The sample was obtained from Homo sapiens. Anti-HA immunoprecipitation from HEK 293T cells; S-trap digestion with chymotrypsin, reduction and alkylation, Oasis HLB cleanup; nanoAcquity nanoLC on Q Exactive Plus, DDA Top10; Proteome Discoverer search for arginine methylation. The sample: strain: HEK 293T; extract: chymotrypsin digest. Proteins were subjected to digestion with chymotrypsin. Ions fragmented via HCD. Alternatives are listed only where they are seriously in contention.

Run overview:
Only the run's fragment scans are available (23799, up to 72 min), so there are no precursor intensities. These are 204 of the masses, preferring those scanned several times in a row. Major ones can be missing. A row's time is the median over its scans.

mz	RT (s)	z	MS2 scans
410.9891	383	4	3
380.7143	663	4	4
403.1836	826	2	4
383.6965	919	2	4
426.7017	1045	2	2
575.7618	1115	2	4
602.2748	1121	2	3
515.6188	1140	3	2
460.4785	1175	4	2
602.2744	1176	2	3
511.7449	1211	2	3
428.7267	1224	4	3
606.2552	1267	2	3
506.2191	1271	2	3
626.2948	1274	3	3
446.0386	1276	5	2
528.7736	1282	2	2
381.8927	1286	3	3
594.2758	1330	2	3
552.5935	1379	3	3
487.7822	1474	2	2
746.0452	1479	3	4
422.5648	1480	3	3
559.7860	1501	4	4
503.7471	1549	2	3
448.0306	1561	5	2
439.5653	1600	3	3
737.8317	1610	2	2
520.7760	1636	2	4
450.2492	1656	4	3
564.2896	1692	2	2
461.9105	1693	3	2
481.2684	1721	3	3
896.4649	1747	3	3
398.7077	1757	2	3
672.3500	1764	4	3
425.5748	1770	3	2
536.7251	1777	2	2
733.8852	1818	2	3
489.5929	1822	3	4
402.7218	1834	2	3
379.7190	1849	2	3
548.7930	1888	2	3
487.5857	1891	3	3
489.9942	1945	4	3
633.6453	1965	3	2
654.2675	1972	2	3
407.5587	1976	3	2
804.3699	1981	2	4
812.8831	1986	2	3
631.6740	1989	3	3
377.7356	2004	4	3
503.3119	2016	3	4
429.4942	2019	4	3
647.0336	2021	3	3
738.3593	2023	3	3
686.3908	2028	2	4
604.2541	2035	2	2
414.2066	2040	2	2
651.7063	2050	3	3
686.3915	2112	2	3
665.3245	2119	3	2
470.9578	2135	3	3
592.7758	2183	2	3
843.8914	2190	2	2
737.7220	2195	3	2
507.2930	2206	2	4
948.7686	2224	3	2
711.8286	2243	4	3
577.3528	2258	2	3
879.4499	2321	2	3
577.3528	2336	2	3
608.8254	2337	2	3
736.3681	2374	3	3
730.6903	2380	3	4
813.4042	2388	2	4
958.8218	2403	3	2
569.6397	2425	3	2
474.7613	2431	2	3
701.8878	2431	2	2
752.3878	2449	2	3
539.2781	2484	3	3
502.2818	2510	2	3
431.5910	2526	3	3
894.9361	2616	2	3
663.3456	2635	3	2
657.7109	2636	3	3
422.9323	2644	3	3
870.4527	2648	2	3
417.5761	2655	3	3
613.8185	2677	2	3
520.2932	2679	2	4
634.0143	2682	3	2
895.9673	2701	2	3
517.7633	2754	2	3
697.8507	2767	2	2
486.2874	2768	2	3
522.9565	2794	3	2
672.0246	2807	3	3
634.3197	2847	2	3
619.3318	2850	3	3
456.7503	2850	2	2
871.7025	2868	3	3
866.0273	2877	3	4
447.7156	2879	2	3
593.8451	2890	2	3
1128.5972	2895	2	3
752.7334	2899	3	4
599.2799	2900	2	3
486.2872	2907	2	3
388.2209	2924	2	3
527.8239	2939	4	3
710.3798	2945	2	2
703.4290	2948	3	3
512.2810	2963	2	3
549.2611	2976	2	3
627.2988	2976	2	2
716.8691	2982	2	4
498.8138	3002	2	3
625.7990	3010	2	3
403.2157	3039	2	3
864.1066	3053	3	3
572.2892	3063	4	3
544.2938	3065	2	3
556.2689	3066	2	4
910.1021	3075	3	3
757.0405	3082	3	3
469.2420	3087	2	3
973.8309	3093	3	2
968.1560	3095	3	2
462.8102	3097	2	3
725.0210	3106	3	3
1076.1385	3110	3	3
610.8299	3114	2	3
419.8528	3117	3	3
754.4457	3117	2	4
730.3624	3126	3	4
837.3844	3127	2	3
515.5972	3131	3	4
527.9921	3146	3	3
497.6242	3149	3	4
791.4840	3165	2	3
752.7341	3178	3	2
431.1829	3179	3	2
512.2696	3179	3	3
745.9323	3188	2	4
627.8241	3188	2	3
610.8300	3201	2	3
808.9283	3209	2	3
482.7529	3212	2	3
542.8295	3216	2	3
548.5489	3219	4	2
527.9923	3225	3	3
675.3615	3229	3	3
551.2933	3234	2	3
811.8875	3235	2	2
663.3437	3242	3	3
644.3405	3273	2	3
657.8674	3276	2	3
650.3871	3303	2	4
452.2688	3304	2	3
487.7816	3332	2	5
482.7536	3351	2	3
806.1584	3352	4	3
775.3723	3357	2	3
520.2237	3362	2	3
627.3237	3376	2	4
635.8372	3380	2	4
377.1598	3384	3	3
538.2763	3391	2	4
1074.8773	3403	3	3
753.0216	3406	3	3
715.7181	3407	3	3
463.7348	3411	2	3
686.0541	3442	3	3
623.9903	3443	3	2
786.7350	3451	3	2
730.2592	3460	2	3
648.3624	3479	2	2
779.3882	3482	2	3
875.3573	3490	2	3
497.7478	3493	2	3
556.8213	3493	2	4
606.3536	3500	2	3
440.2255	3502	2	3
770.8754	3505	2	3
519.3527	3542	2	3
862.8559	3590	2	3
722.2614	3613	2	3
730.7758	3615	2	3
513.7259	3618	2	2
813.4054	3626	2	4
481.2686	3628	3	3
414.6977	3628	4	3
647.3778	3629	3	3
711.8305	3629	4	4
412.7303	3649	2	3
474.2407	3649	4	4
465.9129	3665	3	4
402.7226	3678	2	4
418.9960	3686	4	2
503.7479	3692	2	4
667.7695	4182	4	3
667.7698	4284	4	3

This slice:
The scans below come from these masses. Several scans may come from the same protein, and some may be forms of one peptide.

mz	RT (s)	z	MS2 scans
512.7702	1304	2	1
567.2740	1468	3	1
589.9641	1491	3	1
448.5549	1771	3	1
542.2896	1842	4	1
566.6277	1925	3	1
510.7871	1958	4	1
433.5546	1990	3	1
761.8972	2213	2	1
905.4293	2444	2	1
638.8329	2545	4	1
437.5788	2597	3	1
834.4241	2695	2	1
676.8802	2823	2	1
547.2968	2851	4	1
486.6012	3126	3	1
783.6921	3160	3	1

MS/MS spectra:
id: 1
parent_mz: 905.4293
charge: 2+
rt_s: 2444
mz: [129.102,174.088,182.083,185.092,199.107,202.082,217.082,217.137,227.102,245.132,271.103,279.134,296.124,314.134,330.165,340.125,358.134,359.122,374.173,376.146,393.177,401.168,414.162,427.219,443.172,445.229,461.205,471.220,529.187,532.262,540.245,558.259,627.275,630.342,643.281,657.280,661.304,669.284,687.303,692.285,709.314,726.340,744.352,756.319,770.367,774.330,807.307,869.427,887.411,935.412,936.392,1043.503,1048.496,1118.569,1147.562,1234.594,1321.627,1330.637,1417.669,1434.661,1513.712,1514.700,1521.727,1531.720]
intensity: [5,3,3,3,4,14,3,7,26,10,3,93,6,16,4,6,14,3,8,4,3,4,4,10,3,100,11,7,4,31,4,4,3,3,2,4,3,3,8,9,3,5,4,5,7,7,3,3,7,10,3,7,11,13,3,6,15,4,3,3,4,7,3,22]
Potential peptides:
* NSSSISSVLKDPDSNPY (prob. 99%)
Protein: RNA-binding protein FXR2 (FXR2, P51116)
Annotated peaks:
174.088 a(2)
182.083 y(1)
202.082 b(2)
271.103 b(3)-18
279.134 y(2)
358.134 b(4)-18
359.122 b(4)-17
376.146 b(4)
393.177 y(3)
414.162 int. PDSN
471.220 b(5)-18
692.285 y(6)
744.352 b(8)-18
807.307 y(7)
935.412 y(8)
1048.496 y(9)
1118.569 b(11)
1147.562 y(10)
1234.594 y(11)
1321.627 y(12)
1330.637 b(13)
1417.669 b(14)
1513.712 b(15)-18
1514.700 b(15)-17
1521.727 y(14)
1531.720 b(15)

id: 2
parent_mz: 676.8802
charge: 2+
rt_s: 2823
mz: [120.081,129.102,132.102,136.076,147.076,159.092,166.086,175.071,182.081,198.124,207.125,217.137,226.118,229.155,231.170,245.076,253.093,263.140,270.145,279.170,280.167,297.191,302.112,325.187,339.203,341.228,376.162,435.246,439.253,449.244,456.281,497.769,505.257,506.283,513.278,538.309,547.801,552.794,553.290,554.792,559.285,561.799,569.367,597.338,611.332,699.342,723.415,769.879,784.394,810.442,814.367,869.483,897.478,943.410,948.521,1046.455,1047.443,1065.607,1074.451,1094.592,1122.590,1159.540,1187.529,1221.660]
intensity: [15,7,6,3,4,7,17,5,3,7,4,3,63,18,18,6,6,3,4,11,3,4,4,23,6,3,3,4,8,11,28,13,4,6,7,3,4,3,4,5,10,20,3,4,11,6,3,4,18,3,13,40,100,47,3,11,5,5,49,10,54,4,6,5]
Potential peptides:
* SSLDRPQLPQVL (prob. 99%)
Protein: ER membrane protein complex subunit 1 (EMC1, Q8N766)
Annotated peaks:
132.102 y(1)
147.076 a(2)
175.071 b(2)
198.124 int. PQ-28
226.118 int. PQ
231.170 y(2)
270.145 b(3)-18
325.187 int. PQV
339.203 int. PQL
439.253 y(4)-17
449.244 b(8)^2
456.281 y(4)
497.769 b(9)^2
552.794 b(10)-18^2
553.290 b(10)-17^2
559.285 b(5)
561.799 b(10)^2
569.367 y(5)
611.332 b(11)^2
784.394 b(7)
869.483 a(8)
897.478 b(8)
1065.607 y(9)
1094.592 a(10)
1122.590 b(10)
1221.660 b(11)

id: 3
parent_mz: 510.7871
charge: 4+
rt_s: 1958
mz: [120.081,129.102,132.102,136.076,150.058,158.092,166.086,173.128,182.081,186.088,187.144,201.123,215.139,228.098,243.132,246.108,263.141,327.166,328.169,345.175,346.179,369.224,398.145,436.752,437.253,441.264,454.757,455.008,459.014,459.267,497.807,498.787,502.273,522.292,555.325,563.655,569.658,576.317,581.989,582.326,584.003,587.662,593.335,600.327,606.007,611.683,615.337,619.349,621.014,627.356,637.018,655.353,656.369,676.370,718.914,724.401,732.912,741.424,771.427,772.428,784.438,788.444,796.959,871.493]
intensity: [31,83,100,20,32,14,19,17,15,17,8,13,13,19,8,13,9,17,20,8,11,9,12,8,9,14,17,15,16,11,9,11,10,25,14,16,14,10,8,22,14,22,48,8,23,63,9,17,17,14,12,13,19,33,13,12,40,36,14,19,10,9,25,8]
Potential peptides:
* LEKREPKLNENIKNAML (prob. 99%)
Protein: Ribosome production factor 2 homolog (RPF2, Q9H7B2)
Annotated peaks:
132.102 y(1)
215.139 a(2)
243.132 b(2)
263.141 y(2)
441.264 b(7)^2
497.807 b(8)^2
569.658 b(14)^3
576.317 y(5)
582.326 int. PKLNE
593.335 b(15)^3
619.349 b(10)^2
637.018 b(16)^3
656.369 b(5)
676.370 b(11)^2
724.401 b(12)-17^2
732.912 b(12)^2
788.444 b(13)-17^2
796.959 b(13)^2

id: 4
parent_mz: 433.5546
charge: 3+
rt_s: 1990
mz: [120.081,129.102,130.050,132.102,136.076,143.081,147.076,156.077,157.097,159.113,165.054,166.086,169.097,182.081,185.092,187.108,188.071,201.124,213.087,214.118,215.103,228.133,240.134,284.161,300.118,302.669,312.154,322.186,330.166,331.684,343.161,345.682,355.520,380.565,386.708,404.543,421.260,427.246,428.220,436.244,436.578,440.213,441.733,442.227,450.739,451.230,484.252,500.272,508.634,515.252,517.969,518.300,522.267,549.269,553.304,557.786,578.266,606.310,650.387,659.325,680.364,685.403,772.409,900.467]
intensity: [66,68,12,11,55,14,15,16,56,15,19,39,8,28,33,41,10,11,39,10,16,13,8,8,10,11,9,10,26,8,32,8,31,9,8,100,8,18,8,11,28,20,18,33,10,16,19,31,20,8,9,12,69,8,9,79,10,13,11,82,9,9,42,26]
Potential peptides:
* SPDVQIHAERF (prob. 99%)
Protein: ER membrane protein complex subunit 1 (EMC1, Q8N766)
Annotated peaks:
120.081 immonium F
157.097 a(2)
166.086 y(1)
185.092 b(2)
187.108 int. DV-28
213.087 int. PD
215.103 int. DV
228.133 int. VQ
300.118 b(3)
312.154 int. PDV
322.186 y(2)
330.166 y(5)^2
343.161 int. DVQ
386.708 y(6)^2
404.543 y(10)^3
440.213 int. PDVQ
441.733 y(7)-18^2
442.227 y(7)-17^2
450.739 y(7)^2
451.230 y(3)
500.272 y(8)^2
522.267 y(4)
549.269 y(9)-17^2
557.786 y(9)^2
606.310 y(10)^2
659.325 y(5)
772.409 y(6)
900.467 y(7)

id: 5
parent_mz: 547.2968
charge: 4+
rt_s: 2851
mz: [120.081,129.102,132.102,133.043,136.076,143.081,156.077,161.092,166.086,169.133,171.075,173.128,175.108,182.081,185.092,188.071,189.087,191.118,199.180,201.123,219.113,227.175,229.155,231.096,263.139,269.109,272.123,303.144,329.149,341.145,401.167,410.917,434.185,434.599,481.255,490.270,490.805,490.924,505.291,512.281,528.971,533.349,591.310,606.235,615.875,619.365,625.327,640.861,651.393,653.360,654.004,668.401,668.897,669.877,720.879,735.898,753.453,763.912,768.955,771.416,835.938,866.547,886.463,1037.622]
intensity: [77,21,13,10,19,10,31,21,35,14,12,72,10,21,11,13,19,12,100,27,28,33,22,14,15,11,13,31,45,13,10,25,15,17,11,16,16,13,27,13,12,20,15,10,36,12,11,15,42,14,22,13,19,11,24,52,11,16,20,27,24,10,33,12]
Potential peptides:
* ILSTTEAPVKRASLLGDMHF (prob. 90%)
Protein: RNA-binding protein FXR2 (FXR2, P51116)
Annotated peaks:
120.081 immonium F
166.086 y(1)
199.180 a(2)
227.175 b(2)
303.144 y(2)
434.185 y(3)
591.310 y(16)^3
606.235 y(5)
654.004 y(18)^3
735.898 y(13)^2
771.416 y(14)^2
835.938 y(15)^2
886.463 y(16)^2

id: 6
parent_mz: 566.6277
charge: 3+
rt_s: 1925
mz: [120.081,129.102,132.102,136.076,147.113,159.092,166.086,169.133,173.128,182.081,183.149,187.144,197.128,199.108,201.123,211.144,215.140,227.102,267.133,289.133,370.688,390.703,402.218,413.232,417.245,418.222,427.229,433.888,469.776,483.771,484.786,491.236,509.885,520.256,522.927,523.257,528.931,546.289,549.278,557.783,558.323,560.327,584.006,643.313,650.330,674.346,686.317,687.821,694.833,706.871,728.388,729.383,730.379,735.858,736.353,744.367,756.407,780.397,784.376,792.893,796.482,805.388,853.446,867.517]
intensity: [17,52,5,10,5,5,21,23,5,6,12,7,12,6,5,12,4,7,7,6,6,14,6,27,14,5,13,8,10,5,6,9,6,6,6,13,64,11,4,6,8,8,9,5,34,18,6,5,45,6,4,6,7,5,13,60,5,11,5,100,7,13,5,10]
Potential peptides:
* IPVNRSPEMQEERL (prob. 99%)
Protein: Probable ATP-dependent RNA helicase DHX37 (DHX37, Q8IY37)
Annotated peaks:
132.102 y(1)
183.149 a(2)
211.144 b(2)
417.245 y(3)
528.931 y(13)^3
546.289 y(4)
674.346 y(5)
686.317 y(11)-17^2
694.833 y(11)^2
735.858 y(12)-17^2
744.367 y(12)^2
784.376 y(13)-17^2
792.893 y(13)^2
805.388 y(6)

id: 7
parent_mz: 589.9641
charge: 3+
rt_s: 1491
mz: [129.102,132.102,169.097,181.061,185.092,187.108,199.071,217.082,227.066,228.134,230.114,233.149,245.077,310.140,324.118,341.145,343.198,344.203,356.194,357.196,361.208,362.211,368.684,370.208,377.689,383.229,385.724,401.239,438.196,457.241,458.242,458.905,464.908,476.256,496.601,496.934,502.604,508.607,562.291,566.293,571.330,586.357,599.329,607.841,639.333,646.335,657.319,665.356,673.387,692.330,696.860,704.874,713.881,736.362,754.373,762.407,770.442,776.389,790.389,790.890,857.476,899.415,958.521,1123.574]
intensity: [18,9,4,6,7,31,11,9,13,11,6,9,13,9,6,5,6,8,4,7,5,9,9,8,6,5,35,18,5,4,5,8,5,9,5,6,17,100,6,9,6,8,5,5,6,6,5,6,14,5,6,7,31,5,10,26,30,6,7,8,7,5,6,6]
Potential peptides:
* EDPPDQKTSPSGKPATL (prob. 99%)
Protein: DNA repair nuclease/redox regulator APEX1 (APEX1, P27695)
Annotated peaks:
132.102 y(1)
217.082 a(2)
227.066 b(2)-18
233.149 y(2)
245.077 b(2)
310.140 int. DPP
324.118 b(3)-18
341.145 int. PDQ
370.208 int. PSGK
383.229 y(4)-18
385.724 y(8)^2
401.239 y(4)
438.196 int. PPDQ
476.256 y(14)^3
508.607 y(15)^3
566.293 int. PPDQK
586.357 y(6)
599.329 y(12)-17^2
607.841 y(12)^2
657.319 int. PDQKTS
665.356 y(13)^2
673.387 y(7)
704.874 y(14)-18^2
713.881 y(14)^2
762.407 y(15)^2
770.442 y(8)
857.476 y(9)
958.521 y(10)

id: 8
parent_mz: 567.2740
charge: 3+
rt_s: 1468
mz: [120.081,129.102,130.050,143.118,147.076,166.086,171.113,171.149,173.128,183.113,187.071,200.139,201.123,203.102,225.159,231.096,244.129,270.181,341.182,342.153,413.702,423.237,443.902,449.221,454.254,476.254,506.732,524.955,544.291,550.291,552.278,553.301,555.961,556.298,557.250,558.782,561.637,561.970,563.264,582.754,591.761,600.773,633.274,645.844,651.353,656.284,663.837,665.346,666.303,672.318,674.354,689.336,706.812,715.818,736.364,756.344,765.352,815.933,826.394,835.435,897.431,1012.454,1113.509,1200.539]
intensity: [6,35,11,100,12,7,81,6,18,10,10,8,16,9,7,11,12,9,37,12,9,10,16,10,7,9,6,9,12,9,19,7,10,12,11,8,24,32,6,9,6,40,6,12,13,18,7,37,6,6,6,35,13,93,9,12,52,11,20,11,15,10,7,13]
Potential peptides:
* AVVTESTDAHHERTF (prob. 99%)
Protein: ER membrane protein complex subunit 1 (EMC1, Q8N766)
Annotated peaks:
120.081 immonium F
143.118 a(2)
166.086 y(1)
171.113 b(2)
173.128 int. VT-28
183.113 int. VT-18
187.071 int. DA
201.123 int. VT
203.102 int. TE-28
231.096 int. TE
270.181 b(3)
413.702 y(6)^2
423.237 y(3)
449.221 y(7)^2
506.732 y(8)^2
552.278 y(4)
591.761 y(10)-18^2
600.773 y(10)^2
656.284 y(11)-18^2
689.336 y(5)
706.812 y(12)-18^2
715.818 y(12)^2
756.344 y(13)-18^2
765.352 y(13)^2
826.394 y(6)
897.431 y(7)
1012.454 y(8)
1113.509 y(9)
1200.539 y(10)

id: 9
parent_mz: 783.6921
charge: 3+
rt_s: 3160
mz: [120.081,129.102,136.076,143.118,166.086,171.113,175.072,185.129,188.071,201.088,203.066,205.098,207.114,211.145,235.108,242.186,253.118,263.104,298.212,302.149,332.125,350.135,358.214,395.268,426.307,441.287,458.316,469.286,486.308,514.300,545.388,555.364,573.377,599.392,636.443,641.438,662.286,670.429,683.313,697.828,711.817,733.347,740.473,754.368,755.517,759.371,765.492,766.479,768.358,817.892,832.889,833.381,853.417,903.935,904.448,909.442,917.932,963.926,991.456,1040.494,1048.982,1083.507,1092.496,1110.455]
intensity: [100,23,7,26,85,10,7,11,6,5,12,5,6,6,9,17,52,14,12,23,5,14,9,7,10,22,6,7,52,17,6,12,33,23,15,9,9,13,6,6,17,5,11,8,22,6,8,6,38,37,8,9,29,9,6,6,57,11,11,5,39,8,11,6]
Potential peptides:
* GIGDEEHDQEGRVIVAEFDSF (prob. 99%)
Protein: DNA repair nuclease/redox regulator APEX1 (APEX1, P27695)
Annotated peaks:
120.081 immonium F
143.118 a(2)
166.086 y(1)
171.113 b(2)
175.072 int. DS-28
201.088 int. AE
203.066 int. DS
235.108 y(2)-18
253.118 y(2)
263.104 int. FD
350.135 y(3)-18
662.286 b(12)^2
711.817 b(13)^2
768.358 b(14)^2
817.892 b(15)^2
853.417 b(16)^2
909.442 y(8)-18
917.932 b(17)^2
1048.982 b(19)^2
1092.496 b(20)^2

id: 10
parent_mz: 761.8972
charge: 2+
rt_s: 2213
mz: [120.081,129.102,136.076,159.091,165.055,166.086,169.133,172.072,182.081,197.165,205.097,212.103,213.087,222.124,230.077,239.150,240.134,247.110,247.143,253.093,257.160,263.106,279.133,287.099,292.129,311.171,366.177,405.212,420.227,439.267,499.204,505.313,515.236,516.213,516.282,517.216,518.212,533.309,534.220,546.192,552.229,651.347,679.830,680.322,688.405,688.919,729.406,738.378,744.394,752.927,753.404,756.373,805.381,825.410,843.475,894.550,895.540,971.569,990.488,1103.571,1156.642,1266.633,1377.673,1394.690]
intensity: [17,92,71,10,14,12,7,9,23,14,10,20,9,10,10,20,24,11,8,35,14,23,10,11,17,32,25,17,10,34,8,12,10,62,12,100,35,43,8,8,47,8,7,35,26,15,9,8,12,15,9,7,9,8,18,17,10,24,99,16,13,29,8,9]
Potential peptides:
* KQYLPNVKPDSSF (prob. 99%)
Protein: ER membrane protein complex subunit 1 (EMC1, Q8N766)
Annotated peaks:
120.081 immonium F
136.076 immonium Y
166.086 y(1)
239.150 b(2)-18
240.134 b(2)-17
257.160 b(2)
311.171 int. PNV
405.212 int. QYL
420.227 b(3)
439.267 int. PNVK
505.313 a(4)
516.282 b(4)-17
533.309 b(4)
534.220 y(5)-18
552.229 y(5)
651.347 int. PNVKPD
680.322 y(6)
744.394 b(6)
843.475 b(7)
971.569 b(8)
990.488 y(9)
1103.571 y(10)
1266.633 y(11)
1377.673 y(12)-17
1394.690 y(12)

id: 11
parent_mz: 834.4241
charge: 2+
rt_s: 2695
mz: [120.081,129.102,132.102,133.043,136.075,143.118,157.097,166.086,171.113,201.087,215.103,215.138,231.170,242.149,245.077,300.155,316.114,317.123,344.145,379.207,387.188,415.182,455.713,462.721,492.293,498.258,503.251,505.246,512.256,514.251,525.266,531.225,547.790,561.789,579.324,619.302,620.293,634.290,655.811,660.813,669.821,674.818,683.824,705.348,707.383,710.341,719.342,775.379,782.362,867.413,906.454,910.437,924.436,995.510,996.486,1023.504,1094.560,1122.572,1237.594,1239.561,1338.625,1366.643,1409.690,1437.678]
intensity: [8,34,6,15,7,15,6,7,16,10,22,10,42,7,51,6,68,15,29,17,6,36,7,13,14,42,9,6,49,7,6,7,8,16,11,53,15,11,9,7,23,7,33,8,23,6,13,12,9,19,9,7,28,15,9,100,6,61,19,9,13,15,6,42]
Potential peptides:
* LQHLSGAC[Carbamidomethyl]GVVDEAVL (prob. 99%)
Protein: ER membrane protein complex subunit 1 (EMC1, Q8N766)
Annotated peaks:
129.102 int. GV-28
132.102 y(1)
133.043 immonium C(cam)
143.118 int. AV-28
157.097 int. GV
171.113 int. AV
201.087 int. EA
215.103 int. VD
231.170 y(2)
242.149 b(2)
245.077 int. DE
300.155 int. EAV
316.114 int. DEA
344.145 int. VDE
379.207 b(3)
415.182 int. VDEA
462.721 b(9)^2
492.293 b(4)
503.251 b(10)-18^2
512.256 b(10)^2
561.789 b(11)^2
579.324 b(5)
619.302 b(12)^2
674.818 b(13)-18^2
683.824 b(13)^2
707.383 b(7)
710.341 b(14)-18^2
719.342 b(14)^2
867.413 b(8)
924.436 b(9)
995.510 a(10)
1023.504 b(10)
1122.572 b(11)
1237.594 b(12)
1366.643 b(13)
1409.690 a(14)
1437.678 b(14)

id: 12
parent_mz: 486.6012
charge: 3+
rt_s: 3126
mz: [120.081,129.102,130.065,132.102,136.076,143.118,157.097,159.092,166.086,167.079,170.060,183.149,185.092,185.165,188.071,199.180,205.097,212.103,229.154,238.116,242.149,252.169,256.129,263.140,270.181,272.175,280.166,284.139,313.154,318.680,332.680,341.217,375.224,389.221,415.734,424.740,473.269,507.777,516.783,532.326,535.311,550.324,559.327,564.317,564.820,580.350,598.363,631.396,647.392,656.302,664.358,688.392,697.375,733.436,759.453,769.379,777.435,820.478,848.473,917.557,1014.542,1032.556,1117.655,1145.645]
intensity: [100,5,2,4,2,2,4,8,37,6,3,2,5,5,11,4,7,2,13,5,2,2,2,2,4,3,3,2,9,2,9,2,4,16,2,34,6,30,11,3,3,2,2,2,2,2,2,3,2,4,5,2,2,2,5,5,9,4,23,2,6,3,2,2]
Potential peptides:
* RQLHELAPSIFF (prob. 99%)
Protein: ER membrane protein complex subunit 1 (EMC1, Q8N766)
Annotated peaks:
120.081 immonium F
157.097 int. PS-28
166.086 y(1)
185.092 int. PS
238.116 int. APS-18
242.149 int. QL
256.129 int. APS
313.154 y(2)
332.680 b(5)^2
389.221 b(6)^2
415.734 b(7)-18^2
424.740 b(7)^2
473.269 b(8)^2
507.777 b(9)-18^2
516.783 b(9)^2
535.311 b(4)
564.317 b(10)-18^2
564.820 b(10)-18^2 13C
664.358 b(5)
777.435 b(6)
820.478 a(7)
848.473 b(7)
1014.542 b(9)-18
1032.556 b(9)
1117.655 a(10)
1145.645 b(10)

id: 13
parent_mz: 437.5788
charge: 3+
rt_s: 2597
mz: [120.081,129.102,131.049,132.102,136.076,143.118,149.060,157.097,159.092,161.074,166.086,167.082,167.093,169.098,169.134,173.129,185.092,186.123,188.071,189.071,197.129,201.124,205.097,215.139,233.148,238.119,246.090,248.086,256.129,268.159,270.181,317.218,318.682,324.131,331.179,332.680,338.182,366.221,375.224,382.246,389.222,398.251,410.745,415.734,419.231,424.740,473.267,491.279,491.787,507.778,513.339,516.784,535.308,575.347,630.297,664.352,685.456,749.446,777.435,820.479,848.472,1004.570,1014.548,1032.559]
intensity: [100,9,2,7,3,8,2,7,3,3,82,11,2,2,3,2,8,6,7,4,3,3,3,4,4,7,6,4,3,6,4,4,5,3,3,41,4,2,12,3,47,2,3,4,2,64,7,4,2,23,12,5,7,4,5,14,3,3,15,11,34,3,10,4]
Relative to scan 12, this peptide measures about 147.07 Da lighter. Recurring here: scan 12's b(6), b(6)^2, b(7), b(7)^2, b(8)^2, b(9), b(9)^2 and y(1).
Potential peptides:
* RQLHELAPSIF (prob. 99%)
Protein: ER membrane protein complex subunit 1 (EMC1, Q8N766)
Annotated peaks:
120.081 immonium F
157.097 int. PS-28
166.086 y(1)
167.082 int. PS-18
169.098 int. AP
173.129 int. SI-28
185.092 int. PS
201.124 int. SI
238.119 int. APS-18
256.129 int. APS
268.159 b(4)^2
332.680 b(5)^2
389.222 b(6)^2
398.251 b(3)
415.734 b(7)-18^2
424.740 b(7)^2
473.267 b(8)^2
507.778 b(9)-18^2
516.784 b(9)^2
535.308 b(4)
664.352 b(5)
749.446 a(6)
777.435 b(6)
820.479 a(7)
848.472 b(7)
1014.548 b(9)-18
1032.559 b(9)

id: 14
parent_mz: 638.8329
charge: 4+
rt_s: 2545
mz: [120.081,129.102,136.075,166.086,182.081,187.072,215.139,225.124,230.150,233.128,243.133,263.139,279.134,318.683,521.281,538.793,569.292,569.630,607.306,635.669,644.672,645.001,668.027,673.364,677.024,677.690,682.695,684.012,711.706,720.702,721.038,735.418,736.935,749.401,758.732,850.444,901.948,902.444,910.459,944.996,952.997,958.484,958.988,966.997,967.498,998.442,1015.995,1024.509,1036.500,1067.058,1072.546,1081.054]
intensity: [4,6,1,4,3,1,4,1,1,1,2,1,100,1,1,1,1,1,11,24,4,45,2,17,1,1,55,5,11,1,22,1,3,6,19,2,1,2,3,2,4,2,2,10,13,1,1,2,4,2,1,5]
Potential peptides:
* LDPRRPEIPTEQSREENLIPY (prob. 90%)
Protein: ER membrane protein complex subunit 1 (EMC1, Q8N766)
Annotated peaks:
136.075 immonium Y
182.081 y(1)
215.139 int. EI-28
225.124 int. EI-18
233.128 b(4)-17^2
243.133 int. EI
279.134 y(2)
721.038 b(18)^3
758.732 b(19)^3
958.484 b(16)-18^2
958.988 b(16)-18^2 13C
967.498 b(16)^2
1015.995 b(17)-17^2
1024.509 b(17)^2
1072.546 b(18)-17^2
1081.054 b(18)^2

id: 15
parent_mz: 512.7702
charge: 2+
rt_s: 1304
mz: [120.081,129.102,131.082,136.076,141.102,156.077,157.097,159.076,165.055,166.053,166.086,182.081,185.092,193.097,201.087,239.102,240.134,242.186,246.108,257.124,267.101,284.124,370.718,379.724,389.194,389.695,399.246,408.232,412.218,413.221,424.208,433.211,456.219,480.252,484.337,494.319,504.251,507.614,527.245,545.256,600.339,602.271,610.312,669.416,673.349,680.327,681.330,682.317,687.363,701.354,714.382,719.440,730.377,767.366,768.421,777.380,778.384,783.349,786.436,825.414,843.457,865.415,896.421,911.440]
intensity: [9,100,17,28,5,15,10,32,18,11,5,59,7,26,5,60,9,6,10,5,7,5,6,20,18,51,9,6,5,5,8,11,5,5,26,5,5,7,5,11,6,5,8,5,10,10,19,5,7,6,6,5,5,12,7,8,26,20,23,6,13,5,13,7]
Potential peptides:
* LKKDDSVGY (prob. 95%)
Protein: ER membrane protein complex subunit 1 (EMC1, Q8N766)
Annotated peaks:
136.076 immonium Y
182.081 y(1)
239.102 y(2)
242.186 b(2)
413.221 b(8)-18^2
456.219 y(8)^2
504.251 prec-17^2
600.339 b(5)
687.363 b(6)
768.421 b(7)-18
783.349 y(7)
786.436 b(7)
843.457 b(8)
911.440 y(8)

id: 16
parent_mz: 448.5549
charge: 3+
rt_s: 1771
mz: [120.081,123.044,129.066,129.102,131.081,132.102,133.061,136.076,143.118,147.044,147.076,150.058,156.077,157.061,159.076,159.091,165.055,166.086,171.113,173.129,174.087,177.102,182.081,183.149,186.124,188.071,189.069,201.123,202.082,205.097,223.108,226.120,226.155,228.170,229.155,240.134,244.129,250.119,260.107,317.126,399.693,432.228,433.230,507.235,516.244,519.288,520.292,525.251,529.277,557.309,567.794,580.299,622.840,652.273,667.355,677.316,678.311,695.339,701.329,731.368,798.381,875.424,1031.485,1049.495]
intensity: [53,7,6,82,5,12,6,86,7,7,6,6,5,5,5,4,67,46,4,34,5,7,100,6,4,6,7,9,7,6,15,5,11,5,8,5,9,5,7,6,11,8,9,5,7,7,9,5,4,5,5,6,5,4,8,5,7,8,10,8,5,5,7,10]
Potential peptides:
* VKDKESGMSSLY (prob. 90%)
Protein: ER membrane protein complex subunit 1 (EMC1, Q8N766)
Annotated peaks:
136.076 immonium Y
182.081 y(1)
228.170 b(2)
516.244 b(10)-18^2
525.251 b(10)^2
875.424 b(8)
1031.485 b(10)-18
1049.495 b(10)

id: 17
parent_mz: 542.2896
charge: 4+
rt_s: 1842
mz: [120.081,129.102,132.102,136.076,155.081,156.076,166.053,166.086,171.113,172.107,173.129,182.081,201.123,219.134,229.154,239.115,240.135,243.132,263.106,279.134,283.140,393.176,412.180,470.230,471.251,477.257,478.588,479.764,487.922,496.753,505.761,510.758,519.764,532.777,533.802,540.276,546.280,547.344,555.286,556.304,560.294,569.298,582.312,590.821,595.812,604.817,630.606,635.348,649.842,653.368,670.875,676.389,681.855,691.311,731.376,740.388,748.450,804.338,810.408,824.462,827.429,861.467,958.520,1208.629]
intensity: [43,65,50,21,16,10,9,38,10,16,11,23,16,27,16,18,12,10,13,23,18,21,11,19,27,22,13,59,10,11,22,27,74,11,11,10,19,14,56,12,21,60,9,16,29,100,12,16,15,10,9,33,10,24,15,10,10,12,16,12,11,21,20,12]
Potential peptides:
* HTKEKADEVVAPGQEKISSL (prob. 99%)
Protein: Probable ATP-dependent RNA helicase DHX37 (DHX37, Q8IY37)
Annotated peaks:
132.102 y(1)
155.081 int. PG
166.086 b(4)^3
171.113 int. VA
201.123 y(2)-18
219.134 y(2)
239.115 b(2)
283.140 int. PGQ
412.180 int. PGQE
470.230 b(8)^2
471.251 y(9)-17^2
479.764 y(9)^2
510.758 b(9)-18^2
519.764 b(9)^2
540.276 int. PGQEK
547.344 y(5)
556.304 y(11)-17^2
560.294 b(10)-18^2
569.298 b(10)^2
595.812 b(11)-18^2
604.817 b(11)^2
676.389 y(6)
681.855 b(13)^2
810.408 b(7)
861.467 y(8)
958.520 y(9)
1208.629 b(11)

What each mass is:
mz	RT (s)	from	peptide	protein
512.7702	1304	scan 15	LKKDDSVGY	EMC1
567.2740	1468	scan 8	AVVTESTDAHHERTF	EMC1
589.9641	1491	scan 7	EDPPDQKTSPSGKPATL	APEX1
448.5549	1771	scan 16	VKDKESGMSSLY	EMC1
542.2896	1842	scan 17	HTKEKADEVVAPGQEKISSL	DHX37
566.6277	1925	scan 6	IPVNRSPEMQEERL	DHX37
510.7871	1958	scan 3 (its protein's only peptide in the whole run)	LEKREPKLNENIKNAML	RPF2 (rests on one peptide)
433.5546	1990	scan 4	SPDVQIHAERF	EMC1
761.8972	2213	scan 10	KQYLPNVKPDSSF	EMC1
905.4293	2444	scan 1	NSSSISSVLKDPDSNPY	FXR2
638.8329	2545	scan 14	LDPRRPEIPTEQSREENLIPY	EMC1
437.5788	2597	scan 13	RQLHELAPSIF	EMC1
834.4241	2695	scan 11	LQHLSGAC[Carbamidomethyl]GVVDEAVL	EMC1
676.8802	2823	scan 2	SSLDRPQLPQVL	EMC1
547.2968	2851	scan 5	ILSTTEAPVKRASLLGDMHF	FXR2
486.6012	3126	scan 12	RQLHELAPSIFF	EMC1
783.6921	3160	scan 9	GIGDEEHDQEGRVIVAEFDSF	APEX1

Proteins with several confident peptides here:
- Scans 1 and 5: 2 peptides of RNA-binding protein FXR2 (FXR2, P51116). These scans cover residues 180-199 and 503-519 of its 673 residues.
- Scans 2, 4, 8, 10, 11, 12, 13, 14, 15 and 16: 10 peptides of ER membrane protein complex subunit 1 (EMC1, Q8N766). These scans cover residues 220-235, 411-419, 558-570, 591-602, 660-671, 742-756, 823-834 and 878-909 of its 993 residues.
- Scans 6 and 17: 2 peptides of Probable ATP-dependent RNA helicase DHX37 (DHX37, Q8IY37). These scans cover residues 127-146 and 237-250 of its 1157 residues.
- Scans 7 and 9: 2 peptides of DNA repair nuclease/redox regulator APEX1 (APEX1, P27695). These scans cover residues 46-62 and 145-165 of its 318 residues.